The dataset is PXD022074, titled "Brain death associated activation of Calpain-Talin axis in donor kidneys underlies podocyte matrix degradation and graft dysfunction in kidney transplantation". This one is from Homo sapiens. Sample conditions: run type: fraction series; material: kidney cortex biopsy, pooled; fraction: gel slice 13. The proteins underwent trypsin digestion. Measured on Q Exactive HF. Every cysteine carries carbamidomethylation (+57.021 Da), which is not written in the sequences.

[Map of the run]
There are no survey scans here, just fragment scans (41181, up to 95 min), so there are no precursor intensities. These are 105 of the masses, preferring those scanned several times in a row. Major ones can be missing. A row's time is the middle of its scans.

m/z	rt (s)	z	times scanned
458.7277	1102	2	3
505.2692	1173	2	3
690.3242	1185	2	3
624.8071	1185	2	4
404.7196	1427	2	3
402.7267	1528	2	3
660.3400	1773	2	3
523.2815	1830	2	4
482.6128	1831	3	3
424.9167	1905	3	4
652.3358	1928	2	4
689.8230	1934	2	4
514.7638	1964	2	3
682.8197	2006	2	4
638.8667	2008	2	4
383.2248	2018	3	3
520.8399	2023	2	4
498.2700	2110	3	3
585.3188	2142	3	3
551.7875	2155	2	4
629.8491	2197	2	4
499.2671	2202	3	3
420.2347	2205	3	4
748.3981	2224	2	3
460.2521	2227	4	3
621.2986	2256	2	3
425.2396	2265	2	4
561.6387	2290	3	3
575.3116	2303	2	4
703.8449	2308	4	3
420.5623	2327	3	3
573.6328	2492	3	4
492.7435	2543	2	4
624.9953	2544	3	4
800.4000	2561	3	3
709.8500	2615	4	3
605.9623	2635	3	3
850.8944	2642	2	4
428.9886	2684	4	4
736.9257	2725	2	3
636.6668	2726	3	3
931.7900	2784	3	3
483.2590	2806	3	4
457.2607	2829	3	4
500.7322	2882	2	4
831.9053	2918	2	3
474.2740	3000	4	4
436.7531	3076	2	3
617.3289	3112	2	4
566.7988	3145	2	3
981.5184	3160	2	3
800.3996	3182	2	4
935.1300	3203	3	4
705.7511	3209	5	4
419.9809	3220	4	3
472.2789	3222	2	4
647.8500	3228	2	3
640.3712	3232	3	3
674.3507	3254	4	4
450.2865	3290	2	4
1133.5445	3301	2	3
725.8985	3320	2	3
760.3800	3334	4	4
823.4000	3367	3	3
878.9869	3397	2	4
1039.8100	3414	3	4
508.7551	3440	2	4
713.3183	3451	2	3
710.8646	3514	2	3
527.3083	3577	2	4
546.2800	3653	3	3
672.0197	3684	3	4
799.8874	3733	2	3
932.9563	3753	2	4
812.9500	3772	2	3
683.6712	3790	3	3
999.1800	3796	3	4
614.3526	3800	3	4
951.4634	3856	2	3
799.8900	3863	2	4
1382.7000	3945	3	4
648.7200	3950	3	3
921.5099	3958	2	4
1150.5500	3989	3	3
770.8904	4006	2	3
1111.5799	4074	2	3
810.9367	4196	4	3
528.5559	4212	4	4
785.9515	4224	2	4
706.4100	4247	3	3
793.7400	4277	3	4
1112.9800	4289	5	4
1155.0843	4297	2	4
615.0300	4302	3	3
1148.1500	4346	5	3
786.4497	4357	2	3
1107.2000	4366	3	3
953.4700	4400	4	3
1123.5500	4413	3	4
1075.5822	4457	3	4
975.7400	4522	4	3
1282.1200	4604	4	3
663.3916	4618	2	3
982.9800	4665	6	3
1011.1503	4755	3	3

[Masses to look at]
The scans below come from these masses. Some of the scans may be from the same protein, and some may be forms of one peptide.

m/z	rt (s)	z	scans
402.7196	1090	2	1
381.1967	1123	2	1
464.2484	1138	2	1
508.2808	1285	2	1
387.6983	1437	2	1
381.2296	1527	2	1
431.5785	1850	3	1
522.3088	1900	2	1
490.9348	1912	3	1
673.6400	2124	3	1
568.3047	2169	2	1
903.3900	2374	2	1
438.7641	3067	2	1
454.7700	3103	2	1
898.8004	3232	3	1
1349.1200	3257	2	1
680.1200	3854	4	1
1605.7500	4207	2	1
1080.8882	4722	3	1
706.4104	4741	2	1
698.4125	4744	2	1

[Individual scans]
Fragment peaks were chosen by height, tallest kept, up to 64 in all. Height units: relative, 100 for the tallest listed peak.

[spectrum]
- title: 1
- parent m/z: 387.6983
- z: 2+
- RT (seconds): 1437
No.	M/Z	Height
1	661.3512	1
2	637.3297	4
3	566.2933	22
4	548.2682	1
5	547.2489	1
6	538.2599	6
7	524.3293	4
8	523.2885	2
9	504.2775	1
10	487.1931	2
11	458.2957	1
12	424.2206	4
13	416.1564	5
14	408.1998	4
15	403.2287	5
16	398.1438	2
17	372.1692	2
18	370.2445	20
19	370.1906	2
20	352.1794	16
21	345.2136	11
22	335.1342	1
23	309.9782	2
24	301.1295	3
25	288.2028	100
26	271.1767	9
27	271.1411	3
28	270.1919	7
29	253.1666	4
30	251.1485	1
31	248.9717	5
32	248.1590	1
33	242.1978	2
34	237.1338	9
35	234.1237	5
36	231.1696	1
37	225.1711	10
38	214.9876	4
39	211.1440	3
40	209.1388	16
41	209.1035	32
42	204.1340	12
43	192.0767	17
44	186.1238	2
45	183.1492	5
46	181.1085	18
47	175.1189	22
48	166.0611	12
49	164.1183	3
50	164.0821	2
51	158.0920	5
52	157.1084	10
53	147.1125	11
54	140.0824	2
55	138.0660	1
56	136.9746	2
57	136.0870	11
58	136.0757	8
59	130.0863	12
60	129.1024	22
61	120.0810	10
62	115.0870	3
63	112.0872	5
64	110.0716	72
Fragment matches: [(112.0872, "imm. R-NH3"), (157.1084, "y1-H2O"), (158.0920, "y1-NH3"), (175.1189, "y1"), (270.1919, "y2-H2O"), (271.1767, "y2-NH3"), (288.2028, "y2"), (352.1794, "y6 2+"), (398.1438, "b4-H2O"), (416.1564, "b4"), (487.1931, "b5")]
Potential peptides:
1) ACSPALR	30%
Protein: Glycerol-3-phosphate acyltransferase 2, mitochondrial (GPAT2, Q6NUI2), if the peptide is right

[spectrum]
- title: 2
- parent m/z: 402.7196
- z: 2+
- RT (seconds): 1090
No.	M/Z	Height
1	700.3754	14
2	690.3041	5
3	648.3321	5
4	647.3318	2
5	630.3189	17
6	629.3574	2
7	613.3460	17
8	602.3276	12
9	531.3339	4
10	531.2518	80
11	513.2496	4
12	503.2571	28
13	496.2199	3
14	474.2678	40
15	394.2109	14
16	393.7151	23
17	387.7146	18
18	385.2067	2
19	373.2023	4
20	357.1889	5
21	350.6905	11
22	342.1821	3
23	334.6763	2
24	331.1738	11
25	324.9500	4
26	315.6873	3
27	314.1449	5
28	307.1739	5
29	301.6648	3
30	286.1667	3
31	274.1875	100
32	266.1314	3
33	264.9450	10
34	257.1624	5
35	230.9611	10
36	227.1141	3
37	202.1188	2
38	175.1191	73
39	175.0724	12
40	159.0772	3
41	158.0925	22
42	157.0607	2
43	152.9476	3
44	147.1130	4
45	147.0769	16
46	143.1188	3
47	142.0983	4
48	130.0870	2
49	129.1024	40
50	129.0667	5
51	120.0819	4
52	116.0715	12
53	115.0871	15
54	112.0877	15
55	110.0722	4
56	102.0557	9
Fragment matches: [(102.0557, "imm. E"), (112.0877, "imm. R-NH3"), (147.0769, "a2"), (157.0607, "b2-H2O"), (158.0925, "y1-NH3"), (175.0724, "b2"), (175.1191, "y1"), (257.1624, "y2-NH3"), (266.1314, "b5 2+"), (274.1875, "y2"), (307.1739, "y5-NH3 2+"), (314.1449, "b3-NH3"), (315.6873, "y5 2+"), (331.1738, "b3"), (350.6905, "y6-NH3 2+"), (357.1889, "internal RAE"), (393.7151, "precursor-H2O 2+"), (394.2109, "precursor-NH3 2+"), (474.2678, "y4"), (503.2571, "a5"), (513.2496, "b5-H2O"), (531.2518, "b5"), (602.3276, "a6"), (613.3460, "y5-NH3"), (630.3189, "b6"), (700.3754, "y6-NH3")]
Potential peptides:
1) SSRAEVR	85%
Protein: Heterogeneous nuclear ribonucleoprotein H (HNRNPH1, P31943) (or a close relative)

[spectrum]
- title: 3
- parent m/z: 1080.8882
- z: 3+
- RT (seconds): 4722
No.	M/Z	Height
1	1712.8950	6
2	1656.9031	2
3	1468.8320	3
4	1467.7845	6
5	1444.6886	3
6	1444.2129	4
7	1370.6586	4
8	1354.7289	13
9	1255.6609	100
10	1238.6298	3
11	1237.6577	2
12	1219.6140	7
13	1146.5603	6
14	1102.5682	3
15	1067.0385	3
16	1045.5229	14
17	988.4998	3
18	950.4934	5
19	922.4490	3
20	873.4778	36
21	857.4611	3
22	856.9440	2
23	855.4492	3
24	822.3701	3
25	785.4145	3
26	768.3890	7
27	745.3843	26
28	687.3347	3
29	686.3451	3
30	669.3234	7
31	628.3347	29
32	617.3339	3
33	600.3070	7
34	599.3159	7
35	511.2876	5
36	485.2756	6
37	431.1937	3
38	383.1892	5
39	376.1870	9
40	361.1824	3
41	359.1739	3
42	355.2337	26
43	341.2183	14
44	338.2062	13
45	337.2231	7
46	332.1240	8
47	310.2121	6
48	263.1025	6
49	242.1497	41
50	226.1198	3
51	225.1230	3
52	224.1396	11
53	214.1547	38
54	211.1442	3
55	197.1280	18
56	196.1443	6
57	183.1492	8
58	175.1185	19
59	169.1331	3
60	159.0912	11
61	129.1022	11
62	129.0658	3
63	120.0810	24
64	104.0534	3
Fragment matches: [(104.0534, "imm. M"), (120.0810, "imm. F"), (159.0912, "imm. W"), (169.1331, "internal VP-CO"), (175.1185, "y1"), (183.1492, "internal PI-CO"), (197.1280, "internal VP"), (211.1442, "internal PI"), (214.1547, "a2"), (224.1396, "b2-H2O"), (225.1230, "b2-NH3"), (242.1497, "b2"), (263.1025, "internal FD"), (310.2121, "internal LVP"), (337.2231, "b3-H2O"), (338.2062, "b3-NH3"), (355.2337, "b3"), (359.1739, "internal GGML"), (361.1824, "y3"), (376.1870, "internal IFD"), (383.1892, "internal PIGD"), (485.2756, "b4-NH3"), (511.2876, "internal PIGDK"), (599.3159, "b5-H2O"), (600.3070, "b5-NH3"), (617.3339, "b5"), (628.3347, "y12 2+"), (686.3451, "b6-H2O"), (687.3347, "b6-NH3"), (745.3843, "y7"), (785.4145, "b7-H2O"), (856.9440, "y17 2+"), (873.4778, "y8"), (950.4934, "b8"), (988.4998, "y9"), (1045.5229, "y10"), (1067.0385, "y20 2+"), (1102.5682, "y21 2+"), (1219.6140, "y23 2+"), (1237.6577, "y12-H2O"), (1238.6298, "y12-NH3"), (1255.6609, "y12"), (1354.7289, "y13"), (1712.8950, "y17")]
Potential peptides:
1) QLIFDSVFSASFWGGMLVPIGDKPSSIADR	99%
Protein: Sorting and assembly machinery component 50 homolog (SAMM50, Q9Y512)

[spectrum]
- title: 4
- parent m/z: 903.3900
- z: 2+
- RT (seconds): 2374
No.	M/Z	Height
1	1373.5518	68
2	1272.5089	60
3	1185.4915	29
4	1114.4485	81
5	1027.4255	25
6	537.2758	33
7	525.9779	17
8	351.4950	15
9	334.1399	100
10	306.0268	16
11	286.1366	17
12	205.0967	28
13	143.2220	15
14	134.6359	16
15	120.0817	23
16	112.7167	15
Fragment matches: [(120.0817, "imm. F"), (205.0967, "b2"), (286.1366, "internal GEV"), (334.1399, "b3"), (537.2758, "y4"), (1027.4255, "y8"), (1114.4485, "y9"), (1185.4915, "y10"), (1272.5089, "y11"), (1373.5518, "y12")]
Potential peptides:
1) FGEVTSASNCTDFQSR	99%
Protein: Serine--tRNA ligase, mitochondrial (SARS2, Q9NP81)

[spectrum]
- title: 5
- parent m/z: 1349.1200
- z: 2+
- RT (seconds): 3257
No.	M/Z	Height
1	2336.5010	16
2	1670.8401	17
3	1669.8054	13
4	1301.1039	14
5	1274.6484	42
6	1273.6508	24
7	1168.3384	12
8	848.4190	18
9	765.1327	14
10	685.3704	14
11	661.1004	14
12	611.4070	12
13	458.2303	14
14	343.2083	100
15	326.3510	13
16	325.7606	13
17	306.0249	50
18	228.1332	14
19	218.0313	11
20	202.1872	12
Fragment matches: [(228.1332, "b3"), (343.2083, "y3"), (458.2303, "y4"), (685.3704, "y6"), (848.4190, "y7"), (1273.6508, "y11"), (1274.6484, "y11 isotope"), (1669.8054, "y15")]
Potential peptides:
1) GAVFEGCGM(ox)TPNANPSQIYNIDPAR as its M+2 isotope	90%
Protein: Serine--tRNA ligase, mitochondrial (SARS2, Q9NP81)

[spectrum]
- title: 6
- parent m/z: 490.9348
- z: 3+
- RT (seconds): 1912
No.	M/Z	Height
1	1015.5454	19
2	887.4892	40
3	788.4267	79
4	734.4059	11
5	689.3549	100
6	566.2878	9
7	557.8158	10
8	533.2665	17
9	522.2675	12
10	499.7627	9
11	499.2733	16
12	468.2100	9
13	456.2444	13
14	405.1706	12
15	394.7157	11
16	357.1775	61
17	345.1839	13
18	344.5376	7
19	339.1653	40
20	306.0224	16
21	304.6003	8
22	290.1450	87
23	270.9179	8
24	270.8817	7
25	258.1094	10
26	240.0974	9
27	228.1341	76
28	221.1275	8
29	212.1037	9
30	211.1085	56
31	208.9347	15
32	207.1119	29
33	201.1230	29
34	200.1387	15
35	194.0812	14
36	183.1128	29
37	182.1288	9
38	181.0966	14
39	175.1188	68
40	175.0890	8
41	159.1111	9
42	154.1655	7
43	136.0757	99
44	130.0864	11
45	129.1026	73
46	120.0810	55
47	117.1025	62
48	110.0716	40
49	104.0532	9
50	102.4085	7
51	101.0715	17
Fragment matches: [(101.0715, "imm. Q"), (175.1188, "y1"), (194.0812, "y3-H2O 2+"), (200.1387, "a2"), (211.1085, "b2-NH3"), (228.1341, "b2"), (240.0974, "internal QE-H2O"), (258.1094, "internal QE"), (290.1450, "y2"), (339.1653, "b3-H2O"), (345.1839, "y6 2+"), (357.1775, "b3"), (394.7157, "y7 2+"), (405.1706, "y3"), (456.2444, "b4"), (499.2733, "y9-H2O 2+"), (499.7627, "y9-NH3 2+"), (533.2665, "y4"), (557.8158, "y10 2+"), (566.2878, "b5-H2O"), (689.3549, "y6"), (788.4267, "y7"), (887.4892, "y8"), (1015.5454, "y9")]
Potential peptides:
1) VQEVQVVGVKDDR	99%
Protein: Medium-chain acyl-CoA ligase ACSF2, mitochondrial (ACSF2, Q96CM8)

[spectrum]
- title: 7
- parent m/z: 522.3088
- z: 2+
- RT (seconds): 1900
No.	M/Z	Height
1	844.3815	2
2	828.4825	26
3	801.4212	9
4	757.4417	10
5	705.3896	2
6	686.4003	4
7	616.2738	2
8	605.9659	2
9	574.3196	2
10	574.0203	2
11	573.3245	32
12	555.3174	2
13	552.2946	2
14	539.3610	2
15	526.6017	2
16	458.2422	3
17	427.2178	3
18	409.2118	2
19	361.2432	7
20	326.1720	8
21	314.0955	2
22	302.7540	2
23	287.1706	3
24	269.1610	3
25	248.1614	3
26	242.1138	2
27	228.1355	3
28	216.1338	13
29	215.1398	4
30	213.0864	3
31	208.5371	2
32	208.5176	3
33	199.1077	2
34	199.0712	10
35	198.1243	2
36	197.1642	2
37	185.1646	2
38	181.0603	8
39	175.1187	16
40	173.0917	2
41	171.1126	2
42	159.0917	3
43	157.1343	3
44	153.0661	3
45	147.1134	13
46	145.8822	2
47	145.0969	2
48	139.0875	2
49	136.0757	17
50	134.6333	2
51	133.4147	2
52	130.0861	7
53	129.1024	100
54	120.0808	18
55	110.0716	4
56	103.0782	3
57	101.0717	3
Fragment matches: [(129.1024, "y1-H2O"), (130.0861, "y1-NH3"), (147.1134, "y1"), (198.1243, "b2-H2O"), (199.1077, "b2-NH3"), (216.1338, "b2"), (248.1614, "y2"), (269.1610, "b3-H2O"), (287.1706, "b3"), (326.1720, "internal LPD"), (361.2432, "y3"), (427.2178, "internal PDLT"), (555.3174, "y5-H2O"), (573.3245, "y5"), (686.4003, "y6"), (757.4417, "y7"), (828.4825, "y8")]
Potential peptides:
1) SKAALPDLTK	99%
Protein: DnaJ homolog subfamily C member 3 (DNAJC3, Q13217)

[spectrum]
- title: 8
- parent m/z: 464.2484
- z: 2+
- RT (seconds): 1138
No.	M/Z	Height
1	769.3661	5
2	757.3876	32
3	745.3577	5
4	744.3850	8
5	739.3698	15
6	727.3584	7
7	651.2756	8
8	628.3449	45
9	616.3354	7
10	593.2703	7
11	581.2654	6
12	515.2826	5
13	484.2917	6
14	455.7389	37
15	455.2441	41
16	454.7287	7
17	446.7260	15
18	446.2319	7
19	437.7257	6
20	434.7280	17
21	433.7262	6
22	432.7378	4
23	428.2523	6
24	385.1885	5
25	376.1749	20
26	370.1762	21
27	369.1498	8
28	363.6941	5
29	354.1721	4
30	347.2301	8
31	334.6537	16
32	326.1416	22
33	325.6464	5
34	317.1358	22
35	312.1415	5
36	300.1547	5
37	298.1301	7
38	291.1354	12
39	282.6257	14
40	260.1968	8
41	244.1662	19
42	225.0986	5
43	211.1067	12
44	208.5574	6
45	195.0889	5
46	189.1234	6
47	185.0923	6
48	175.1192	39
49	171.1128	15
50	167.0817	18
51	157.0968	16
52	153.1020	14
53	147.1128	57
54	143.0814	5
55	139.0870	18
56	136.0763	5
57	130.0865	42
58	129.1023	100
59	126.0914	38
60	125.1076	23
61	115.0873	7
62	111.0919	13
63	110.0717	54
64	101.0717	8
Fragment matches: [(110.0717, "imm. H"), (129.1023, "y1-H2O"), (130.0865, "y1-NH3"), (147.1128, "y1"), (171.1128, "b1"), (195.0889, "internal GH"), (225.0986, "internal HS"), (260.1968, "y2"), (282.6257, "b5-NH3 2+"), (291.1354, "b5 2+"), (300.1547, "b2"), (325.6464, "b6-H2O 2+"), (326.1416, "b6-NH3 2+"), (334.6537, "b6 2+"), (347.2301, "y3"), (369.1498, "internal SGHS"), (455.2441, "precursor-H2O 2+"), (455.7389, "precursor-NH3 2+"), (484.2917, "y4"), (581.2654, "b5"), (628.3449, "y6"), (651.2756, "b6-NH3"), (739.3698, "y7-H2O"), (757.3876, "y7")]
Potential peptides:
1) (ac)-KESGHSLK	90%
Protein: Sorting and assembly machinery component 50 homolog (SAMM50, Q9Y512)

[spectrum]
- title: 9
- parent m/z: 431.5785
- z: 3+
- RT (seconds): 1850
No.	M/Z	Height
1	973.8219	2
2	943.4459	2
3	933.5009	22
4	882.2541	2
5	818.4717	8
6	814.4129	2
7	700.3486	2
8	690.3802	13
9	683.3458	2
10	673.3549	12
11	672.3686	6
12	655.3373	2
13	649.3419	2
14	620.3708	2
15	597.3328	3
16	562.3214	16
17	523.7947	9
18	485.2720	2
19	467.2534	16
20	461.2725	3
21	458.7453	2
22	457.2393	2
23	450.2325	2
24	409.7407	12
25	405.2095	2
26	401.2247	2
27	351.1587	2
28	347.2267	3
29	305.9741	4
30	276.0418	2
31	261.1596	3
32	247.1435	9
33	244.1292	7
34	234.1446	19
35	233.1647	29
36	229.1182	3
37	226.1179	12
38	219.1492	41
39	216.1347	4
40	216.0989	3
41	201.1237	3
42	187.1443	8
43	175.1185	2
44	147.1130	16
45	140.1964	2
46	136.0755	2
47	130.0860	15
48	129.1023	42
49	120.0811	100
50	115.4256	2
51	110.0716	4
Fragment matches: [(120.0811, "imm. F"), (129.1023, "y1-H2O"), (130.0860, "y1-NH3"), (147.1130, "y1"), (201.1237, "internal LS"), (216.0989, "internal TN"), (216.1347, "y2-H2O"), (219.1492, "a2"), (229.1182, "internal ID"), (233.1647, "internal FI-CO"), (234.1446, "y2"), (244.1292, "internal DK"), (247.1435, "b2"), (261.1596, "internal FI"), (347.2267, "y3"), (401.2247, "y7-NH3 2+"), (409.7407, "y7 2+"), (457.2393, "b4-H2O"), (458.7453, "y8-NH3 2+"), (461.2725, "y4"), (467.2534, "y8 2+"), (485.2720, "internal IDKQ"), (523.7947, "y9 2+"), (562.3214, "y5"), (597.3328, "y10 2+"), (672.3686, "y6-H2O"), (673.3549, "y6-NH3"), (690.3802, "y6"), (818.4717, "y7"), (933.5009, "y8")]
Potential peptides:
1) VFIDKQTNLSK	99%
Protein: CUGBP Elav-like family member 1 (CELF1, Q92879) (or a close relative)

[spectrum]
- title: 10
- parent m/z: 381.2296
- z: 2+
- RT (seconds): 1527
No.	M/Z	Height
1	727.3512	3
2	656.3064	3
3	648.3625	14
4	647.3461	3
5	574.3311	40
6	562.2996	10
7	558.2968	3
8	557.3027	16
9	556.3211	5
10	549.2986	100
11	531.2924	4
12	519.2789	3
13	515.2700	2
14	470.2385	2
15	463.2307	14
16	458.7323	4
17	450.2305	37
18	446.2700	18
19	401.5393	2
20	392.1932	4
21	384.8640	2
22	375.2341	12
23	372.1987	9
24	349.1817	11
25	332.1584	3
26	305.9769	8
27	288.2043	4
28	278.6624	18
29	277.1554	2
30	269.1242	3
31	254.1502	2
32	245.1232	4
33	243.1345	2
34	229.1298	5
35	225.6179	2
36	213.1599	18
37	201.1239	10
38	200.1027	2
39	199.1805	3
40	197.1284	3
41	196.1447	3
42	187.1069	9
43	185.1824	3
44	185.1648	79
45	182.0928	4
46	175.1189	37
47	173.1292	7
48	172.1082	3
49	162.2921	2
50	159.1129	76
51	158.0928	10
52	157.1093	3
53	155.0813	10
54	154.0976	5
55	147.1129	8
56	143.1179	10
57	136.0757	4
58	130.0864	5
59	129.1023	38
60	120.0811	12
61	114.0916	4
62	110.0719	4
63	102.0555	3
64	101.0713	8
Fragment matches: [(157.1093, "y1-H2O"), (158.0928, "y1-NH3"), (173.1292, "internal VT-CO"), (175.1189, "y1"), (185.1648, "a2"), (201.1239, "internal VT"), (213.1599, "b2"), (225.6179, "y4 2+"), (245.1232, "y2-NH3"), (332.1584, "y3-NH3"), (349.1817, "y3"), (450.2305, "y4"), (531.2924, "y5-H2O"), (549.2986, "y5"), (648.3625, "y6")]
Potential peptides:
1) LVVTSSR	99%
Protein: WD repeat-containing protein 37 (WDR37, Q9Y2I8)

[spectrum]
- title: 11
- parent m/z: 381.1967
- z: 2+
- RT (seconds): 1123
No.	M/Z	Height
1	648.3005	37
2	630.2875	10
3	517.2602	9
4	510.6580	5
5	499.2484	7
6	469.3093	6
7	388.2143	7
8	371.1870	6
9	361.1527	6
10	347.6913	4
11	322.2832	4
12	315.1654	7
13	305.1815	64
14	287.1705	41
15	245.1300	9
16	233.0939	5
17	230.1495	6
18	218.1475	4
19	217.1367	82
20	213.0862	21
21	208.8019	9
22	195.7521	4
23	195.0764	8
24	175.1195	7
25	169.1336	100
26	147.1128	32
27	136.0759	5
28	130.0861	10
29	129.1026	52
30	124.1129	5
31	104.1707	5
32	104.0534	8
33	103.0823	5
Fragment matches: [(104.0534, "imm. M"), (129.1026, "y1-H2O"), (130.0861, "y1-NH3"), (147.1128, "y1"), (213.0862, "internal PD"), (217.1367, "a2"), (218.1475, "y2"), (245.1300, "b2"), (287.1705, "y3-H2O"), (305.1815, "y3"), (499.2484, "y5-H2O"), (517.2602, "y5"), (630.2875, "y6-H2O"), (648.3005, "y6")]
Potential peptides:
1) IMPDSAK	99%
Protein: 1-phosphatidylinositol 4,5-bisphosphate phosphodiesterase epsilon-1 (PLCE1, Q9P212)

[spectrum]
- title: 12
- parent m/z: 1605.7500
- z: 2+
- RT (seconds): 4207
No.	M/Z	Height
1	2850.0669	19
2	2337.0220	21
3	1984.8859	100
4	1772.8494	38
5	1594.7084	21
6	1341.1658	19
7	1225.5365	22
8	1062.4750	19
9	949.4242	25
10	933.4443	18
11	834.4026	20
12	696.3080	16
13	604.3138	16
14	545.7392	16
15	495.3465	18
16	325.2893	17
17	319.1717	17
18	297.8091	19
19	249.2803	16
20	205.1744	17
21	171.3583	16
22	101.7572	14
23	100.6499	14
Fragment matches: [(319.1717, "y3"), (604.3138, "y5"), (834.4026, "b7"), (933.4443, "y8"), (949.4242, "b8"), (1062.4750, "y9"), (1772.8494, "y17"), (1984.8859, "y19")]
Potential peptides:
1) KSDLFQDDLYPDTAGPEAALEAEEWVSGR as its M+1 isotope	90%
Protein: Coronin-1B (CORO1B, Q9BR76)

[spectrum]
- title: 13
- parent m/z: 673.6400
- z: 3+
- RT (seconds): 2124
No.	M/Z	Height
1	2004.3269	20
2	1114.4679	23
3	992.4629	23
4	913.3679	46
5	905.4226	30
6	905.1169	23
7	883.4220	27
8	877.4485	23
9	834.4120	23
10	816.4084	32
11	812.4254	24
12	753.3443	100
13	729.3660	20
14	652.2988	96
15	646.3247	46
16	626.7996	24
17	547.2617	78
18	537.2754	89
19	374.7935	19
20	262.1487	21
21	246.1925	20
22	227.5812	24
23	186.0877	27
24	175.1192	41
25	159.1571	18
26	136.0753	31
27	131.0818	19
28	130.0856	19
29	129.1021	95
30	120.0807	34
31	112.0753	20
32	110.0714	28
Against scan 4, this peptide measures about 213.13 Da heavier. Shared peaks include that scan's y4 and y9. Shifted by that mass: scan 4's b3 to 547.2617 (b5 here).
Fragment matches: [(120.0807, "imm. F"), (175.1192, "y1"), (262.1487, "y2"), (537.2754, "y4"), (547.2617, "b5"), (646.3247, "b6"), (652.2988, "y5"), (729.3660, "b7-H2O"), (753.3443, "y6"), (816.4084, "b8-H2O"), (834.4120, "b8"), (877.4485, "a9"), (905.4226, "b9"), (913.3679, "y7"), (992.4629, "b10"), (1114.4679, "y9")]
Potential peptides:
1) GRFGEVTSASNCTDFQSR	99%
Protein: Serine--tRNA ligase, mitochondrial (SARS2, Q9NP81)

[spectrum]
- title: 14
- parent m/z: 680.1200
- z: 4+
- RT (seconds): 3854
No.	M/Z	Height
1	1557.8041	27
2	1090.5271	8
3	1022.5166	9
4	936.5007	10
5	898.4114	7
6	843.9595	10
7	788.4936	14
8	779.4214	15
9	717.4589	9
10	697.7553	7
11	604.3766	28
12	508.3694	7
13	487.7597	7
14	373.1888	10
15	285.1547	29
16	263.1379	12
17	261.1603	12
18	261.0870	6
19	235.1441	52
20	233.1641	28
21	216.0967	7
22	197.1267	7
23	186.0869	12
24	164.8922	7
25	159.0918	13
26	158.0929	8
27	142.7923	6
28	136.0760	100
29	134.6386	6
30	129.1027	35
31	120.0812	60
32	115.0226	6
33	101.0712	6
Fragment matches: [(129.1027, "y1-H2O"), (136.0760, "imm. Y"), (158.0929, "internal NA-CO"), (159.0918, "imm. W"), (186.0869, "internal NA"), (235.1441, "a2"), (263.1379, "b2"), (285.1547, "internal NAV"), (604.3766, "y5"), (717.4589, "y6"), (779.4214, "y13 2+"), (788.4936, "y7"), (936.5007, "y15 2+"), (1557.8041, "y13")]
Potential peptides:
1) VYNAVANLWKPWLDEEAISTLRK as its M+1 isotope	80%
Protein: Cyclic GMP-AMP phosphodiesterase SMPDL3A (SMPDL3A, Q92484), if the peptide is right

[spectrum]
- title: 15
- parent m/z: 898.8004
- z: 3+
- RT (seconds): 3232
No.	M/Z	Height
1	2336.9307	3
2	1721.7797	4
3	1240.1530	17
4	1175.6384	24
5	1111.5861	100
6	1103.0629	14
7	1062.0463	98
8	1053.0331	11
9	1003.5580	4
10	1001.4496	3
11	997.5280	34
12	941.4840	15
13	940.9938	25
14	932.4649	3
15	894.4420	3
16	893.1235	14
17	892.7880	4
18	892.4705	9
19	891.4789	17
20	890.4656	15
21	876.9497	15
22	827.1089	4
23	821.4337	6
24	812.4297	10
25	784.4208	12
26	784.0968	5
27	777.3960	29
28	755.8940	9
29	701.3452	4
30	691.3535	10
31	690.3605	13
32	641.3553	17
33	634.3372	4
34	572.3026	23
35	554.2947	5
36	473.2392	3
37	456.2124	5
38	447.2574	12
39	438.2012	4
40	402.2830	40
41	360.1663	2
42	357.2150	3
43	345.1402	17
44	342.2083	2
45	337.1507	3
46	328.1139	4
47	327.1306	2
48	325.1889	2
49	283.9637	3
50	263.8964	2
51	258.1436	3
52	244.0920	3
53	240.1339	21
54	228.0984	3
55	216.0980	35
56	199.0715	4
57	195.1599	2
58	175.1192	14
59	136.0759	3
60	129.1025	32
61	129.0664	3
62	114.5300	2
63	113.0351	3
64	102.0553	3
Fragment matches: none
Potential peptides: unknown

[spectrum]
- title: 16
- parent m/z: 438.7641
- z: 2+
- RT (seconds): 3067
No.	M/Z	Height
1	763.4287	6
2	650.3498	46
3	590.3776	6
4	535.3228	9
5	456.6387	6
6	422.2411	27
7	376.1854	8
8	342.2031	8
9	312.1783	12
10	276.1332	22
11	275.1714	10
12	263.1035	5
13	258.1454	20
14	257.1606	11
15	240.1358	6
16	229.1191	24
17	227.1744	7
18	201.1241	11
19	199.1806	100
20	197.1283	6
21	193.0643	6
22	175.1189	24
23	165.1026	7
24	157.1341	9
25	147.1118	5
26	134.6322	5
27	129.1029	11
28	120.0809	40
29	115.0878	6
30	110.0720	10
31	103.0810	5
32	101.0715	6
Fragment matches: [(101.0715, "imm. Q"), (120.0809, "imm. F"), (129.1029, "y1-H2O"), (147.1118, "y1"), (199.1806, "a2"), (201.1241, "internal ID-CO"), (227.1744, "b2"), (229.1191, "internal ID"), (257.1606, "y2-H2O"), (258.1454, "y2-NH3"), (275.1714, "y2"), (276.1332, "internal FQ"), (342.2031, "b3"), (376.1854, "internal DIF"), (422.2411, "y3"), (535.3228, "y4"), (650.3498, "y5"), (763.4287, "y6")]
Potential peptides:
1) LIDIFQK	99%
Protein: Cyclic GMP-AMP phosphodiesterase SMPDL3A (SMPDL3A, Q92484)

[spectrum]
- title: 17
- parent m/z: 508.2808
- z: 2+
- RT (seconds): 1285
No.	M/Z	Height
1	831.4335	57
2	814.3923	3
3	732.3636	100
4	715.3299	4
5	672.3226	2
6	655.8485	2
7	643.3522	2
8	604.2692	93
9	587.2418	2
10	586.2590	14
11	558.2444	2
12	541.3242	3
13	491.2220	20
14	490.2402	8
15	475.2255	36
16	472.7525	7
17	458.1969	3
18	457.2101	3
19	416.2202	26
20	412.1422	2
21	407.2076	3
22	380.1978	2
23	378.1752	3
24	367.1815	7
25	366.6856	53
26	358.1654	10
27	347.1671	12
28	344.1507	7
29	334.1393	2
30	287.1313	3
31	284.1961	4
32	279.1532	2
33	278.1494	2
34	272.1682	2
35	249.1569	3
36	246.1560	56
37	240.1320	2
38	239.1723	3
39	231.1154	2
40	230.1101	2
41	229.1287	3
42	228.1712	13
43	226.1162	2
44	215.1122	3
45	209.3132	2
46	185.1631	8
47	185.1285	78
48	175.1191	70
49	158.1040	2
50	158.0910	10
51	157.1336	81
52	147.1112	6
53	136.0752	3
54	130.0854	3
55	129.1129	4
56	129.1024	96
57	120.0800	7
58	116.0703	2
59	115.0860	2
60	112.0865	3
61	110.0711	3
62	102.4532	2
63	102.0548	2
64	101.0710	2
Fragment matches: [(101.0710, "imm. Q"), (102.0548, "imm. E"), (112.0865, "imm. R-NH3"), (129.1129, "imm. R"), (157.1336, "a2"), (158.0910, "y1-NH3"), (175.1191, "y1"), (185.1285, "b2"), (228.1712, "internal VK"), (284.1961, "b3"), (347.1671, "y3"), (366.6856, "y6 2+"), (416.2202, "y7 2+"), (458.1969, "y4-NH3"), (475.2255, "y4"), (586.2590, "y5-H2O"), (587.2418, "y5-NH3"), (604.2692, "y5"), (715.3299, "y6-NH3"), (732.3636, "y6"), (831.4335, "y7")]
Potential peptides:
1) ALVKEQGDR	99%
Protein: Coronin-1B (CORO1B, Q9BR76)

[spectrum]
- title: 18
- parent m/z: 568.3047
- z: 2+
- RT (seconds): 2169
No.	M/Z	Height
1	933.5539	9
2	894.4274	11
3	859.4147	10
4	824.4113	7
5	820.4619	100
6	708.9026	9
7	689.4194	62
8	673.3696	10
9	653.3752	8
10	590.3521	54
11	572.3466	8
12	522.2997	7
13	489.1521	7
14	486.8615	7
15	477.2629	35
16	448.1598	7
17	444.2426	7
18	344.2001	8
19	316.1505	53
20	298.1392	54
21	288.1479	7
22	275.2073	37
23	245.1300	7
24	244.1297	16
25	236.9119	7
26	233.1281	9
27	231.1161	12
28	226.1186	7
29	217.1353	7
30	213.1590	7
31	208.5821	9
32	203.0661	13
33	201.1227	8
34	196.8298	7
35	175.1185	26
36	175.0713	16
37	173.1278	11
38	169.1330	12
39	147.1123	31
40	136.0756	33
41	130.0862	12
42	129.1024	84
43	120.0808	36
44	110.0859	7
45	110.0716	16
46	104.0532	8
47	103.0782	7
Fragment matches: [(104.0532, "imm. M"), (129.1024, "y1-H2O"), (130.0862, "y1-NH3"), (147.1123, "y1"), (173.1278, "internal SI-CO"), (175.0713, "a2"), (201.1227, "internal SI"), (203.0661, "b2"), (213.1590, "internal VL"), (217.1353, "internal IM-CO"), (231.1161, "internal MV"), (244.1297, "internal DK"), (245.1300, "internal IM"), (275.2073, "y2"), (298.1392, "b3-H2O"), (316.1505, "b3"), (344.2001, "internal IMV"), (444.2426, "internal LSDK"), (477.2629, "y4"), (572.3466, "y5-H2O"), (590.3521, "y5"), (689.4194, "y6"), (820.4619, "y7"), (933.5539, "y8")]
Potential peptides:
1) DSIMVLSDKK	99%
Protein: Cyclic GMP-AMP phosphodiesterase SMPDL3A (SMPDL3A, Q92484)

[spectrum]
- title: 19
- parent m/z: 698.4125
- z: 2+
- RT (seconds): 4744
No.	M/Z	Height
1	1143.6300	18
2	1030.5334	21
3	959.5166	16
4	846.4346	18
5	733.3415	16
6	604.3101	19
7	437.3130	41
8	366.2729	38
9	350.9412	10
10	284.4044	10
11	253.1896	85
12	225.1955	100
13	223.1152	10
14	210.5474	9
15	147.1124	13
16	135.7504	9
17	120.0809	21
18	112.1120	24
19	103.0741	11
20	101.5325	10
Fragment matches: [(112.1120, "a1"), (147.1124, "y1"), (225.1955, "a2"), (253.1896, "b2"), (366.2729, "b3"), (437.3130, "b4"), (604.3101, "y5"), (733.3415, "y6"), (846.4346, "y7"), (959.5166, "y8"), (1030.5334, "y9"), (1143.6300, "y10")]
Potential peptides:
1) (+26)-LLIALLESNQQK	90%
Protein: Serine--tRNA ligase, mitochondrial (SARS2, Q9NP81)

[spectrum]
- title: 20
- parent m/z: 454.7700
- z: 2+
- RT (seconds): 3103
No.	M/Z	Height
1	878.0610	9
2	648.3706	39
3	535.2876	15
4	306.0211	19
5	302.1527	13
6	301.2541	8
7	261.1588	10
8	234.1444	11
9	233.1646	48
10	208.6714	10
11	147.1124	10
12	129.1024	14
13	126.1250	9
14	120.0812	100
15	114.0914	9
Fragment matches: [(120.0812, "imm. F"), (129.1024, "y1-H2O"), (147.1124, "y1"), (233.1646, "a2"), (234.1444, "y2"), (261.1588, "b2"), (302.1527, "internal IGM"), (535.2876, "y5"), (648.3706, "y6")]
Potential peptides:
1) LFIGMISK	75%
Protein: CUGBP Elav-like family member 1 (CELF1, Q92879), if the peptide is right

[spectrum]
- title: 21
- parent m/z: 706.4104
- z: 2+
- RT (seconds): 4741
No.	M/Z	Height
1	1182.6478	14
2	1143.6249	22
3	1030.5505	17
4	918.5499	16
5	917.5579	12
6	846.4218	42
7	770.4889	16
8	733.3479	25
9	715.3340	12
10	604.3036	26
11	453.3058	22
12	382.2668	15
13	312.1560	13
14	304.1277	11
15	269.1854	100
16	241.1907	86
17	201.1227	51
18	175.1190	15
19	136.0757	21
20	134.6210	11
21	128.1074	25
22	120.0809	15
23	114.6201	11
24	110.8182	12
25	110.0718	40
Relative to scan 19, this peptide measures about 16.00 Da heavier. Shared peaks include scan 19's y5, y6, y7, y9 and y10. Shifted by that mass: that scan's b2 to 269.1854, b3 to 382.2668, b4 to 453.3058.
Fragment matches: [(128.1074, "a1"), (241.1907, "a2"), (269.1854, "b2"), (382.2668, "b3"), (453.3058, "b4"), (604.3036, "y5"), (715.3340, "y6-H2O"), (733.3479, "y6"), (846.4218, "y7"), (1030.5505, "y9"), (1143.6249, "y10")]
Potential peptides:
1) (ac)-LLIALLESNQQK	85%
Protein: Serine--tRNA ligase, mitochondrial (SARS2, Q9NP81)

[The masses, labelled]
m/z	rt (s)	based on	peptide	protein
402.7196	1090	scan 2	SSRAEVR	HNRNPH1 (or a close relative)
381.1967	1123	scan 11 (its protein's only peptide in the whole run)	IMPDSAK	PLCE1 (rests on one peptide)
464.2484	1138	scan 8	(ac)-KESGHSLK	SAMM50
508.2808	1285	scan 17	ALVKEQGDR	CORO1B
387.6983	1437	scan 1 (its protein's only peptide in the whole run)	ACSPALR (only a guess)	GPAT2, if the peptide is right (rests on one peptide)
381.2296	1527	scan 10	LVVTSSR	WDR37
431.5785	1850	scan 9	VFIDKQTNLSK	CELF1 (or a close relative)
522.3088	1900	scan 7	SKAALPDLTK	DNAJC3
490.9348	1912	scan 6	VQEVQVVGVKDDR	ACSF2
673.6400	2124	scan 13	GRFGEVTSASNCTDFQSR	SARS2
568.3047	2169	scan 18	DSIMVLSDKK	SMPDL3A
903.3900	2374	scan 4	FGEVTSASNCTDFQSR	SARS2
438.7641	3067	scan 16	LIDIFQK	SMPDL3A
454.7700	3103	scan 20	LFIGMISK (uncertain)	CELF1, if the peptide is right
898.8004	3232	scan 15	unassigned	-
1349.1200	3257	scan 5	GAVFEGCGM(ox)TPNANPSQIYNIDPAR as its M+2 isotope	SARS2
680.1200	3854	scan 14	VYNAVANLWKPWLDEEAISTLRK as its M+1 isotope (uncertain)	SMPDL3A, if the peptide is right
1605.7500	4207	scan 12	KSDLFQDDLYPDTAGPEAALEAEEWVSGR as its M+1 isotope	CORO1B
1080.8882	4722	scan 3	QLIFDSVFSASFWGGMLVPIGDKPSSIADR	SAMM50
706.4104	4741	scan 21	(ac)-LLIALLESNQQK	SARS2
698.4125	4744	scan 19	(+26)-LLIALLESNQQK	SARS2

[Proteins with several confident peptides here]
- Scans 3 and 8: 2 peptides of Sorting and assembly machinery component 50 homolog (SAMM50, Q9Y512). These scans cover residues 248-255 and 307-336 of its 469 residues.
- Scans 4, 5, 13, 19 and 21: 4 peptides of Serine--tRNA ligase, mitochondrial (SARS2, Q9NP81). These scans cover residues 266-290, 414-431 and 460-471 of its 518 residues.
- Scans 12 and 17: 2 peptides of Coronin-1B (CORO1B, Q9BR76). These scans cover residues 355-383 and 465-473 of its 489 residues.
- Scans 16 and 18: 2 peptides of Cyclic GMP-AMP phosphodiesterase SMPDL3A (SMPDL3A, Q92484). These scans cover residues 275-281 and 297-306 of its 453 residues. Scan 14 may belong here too.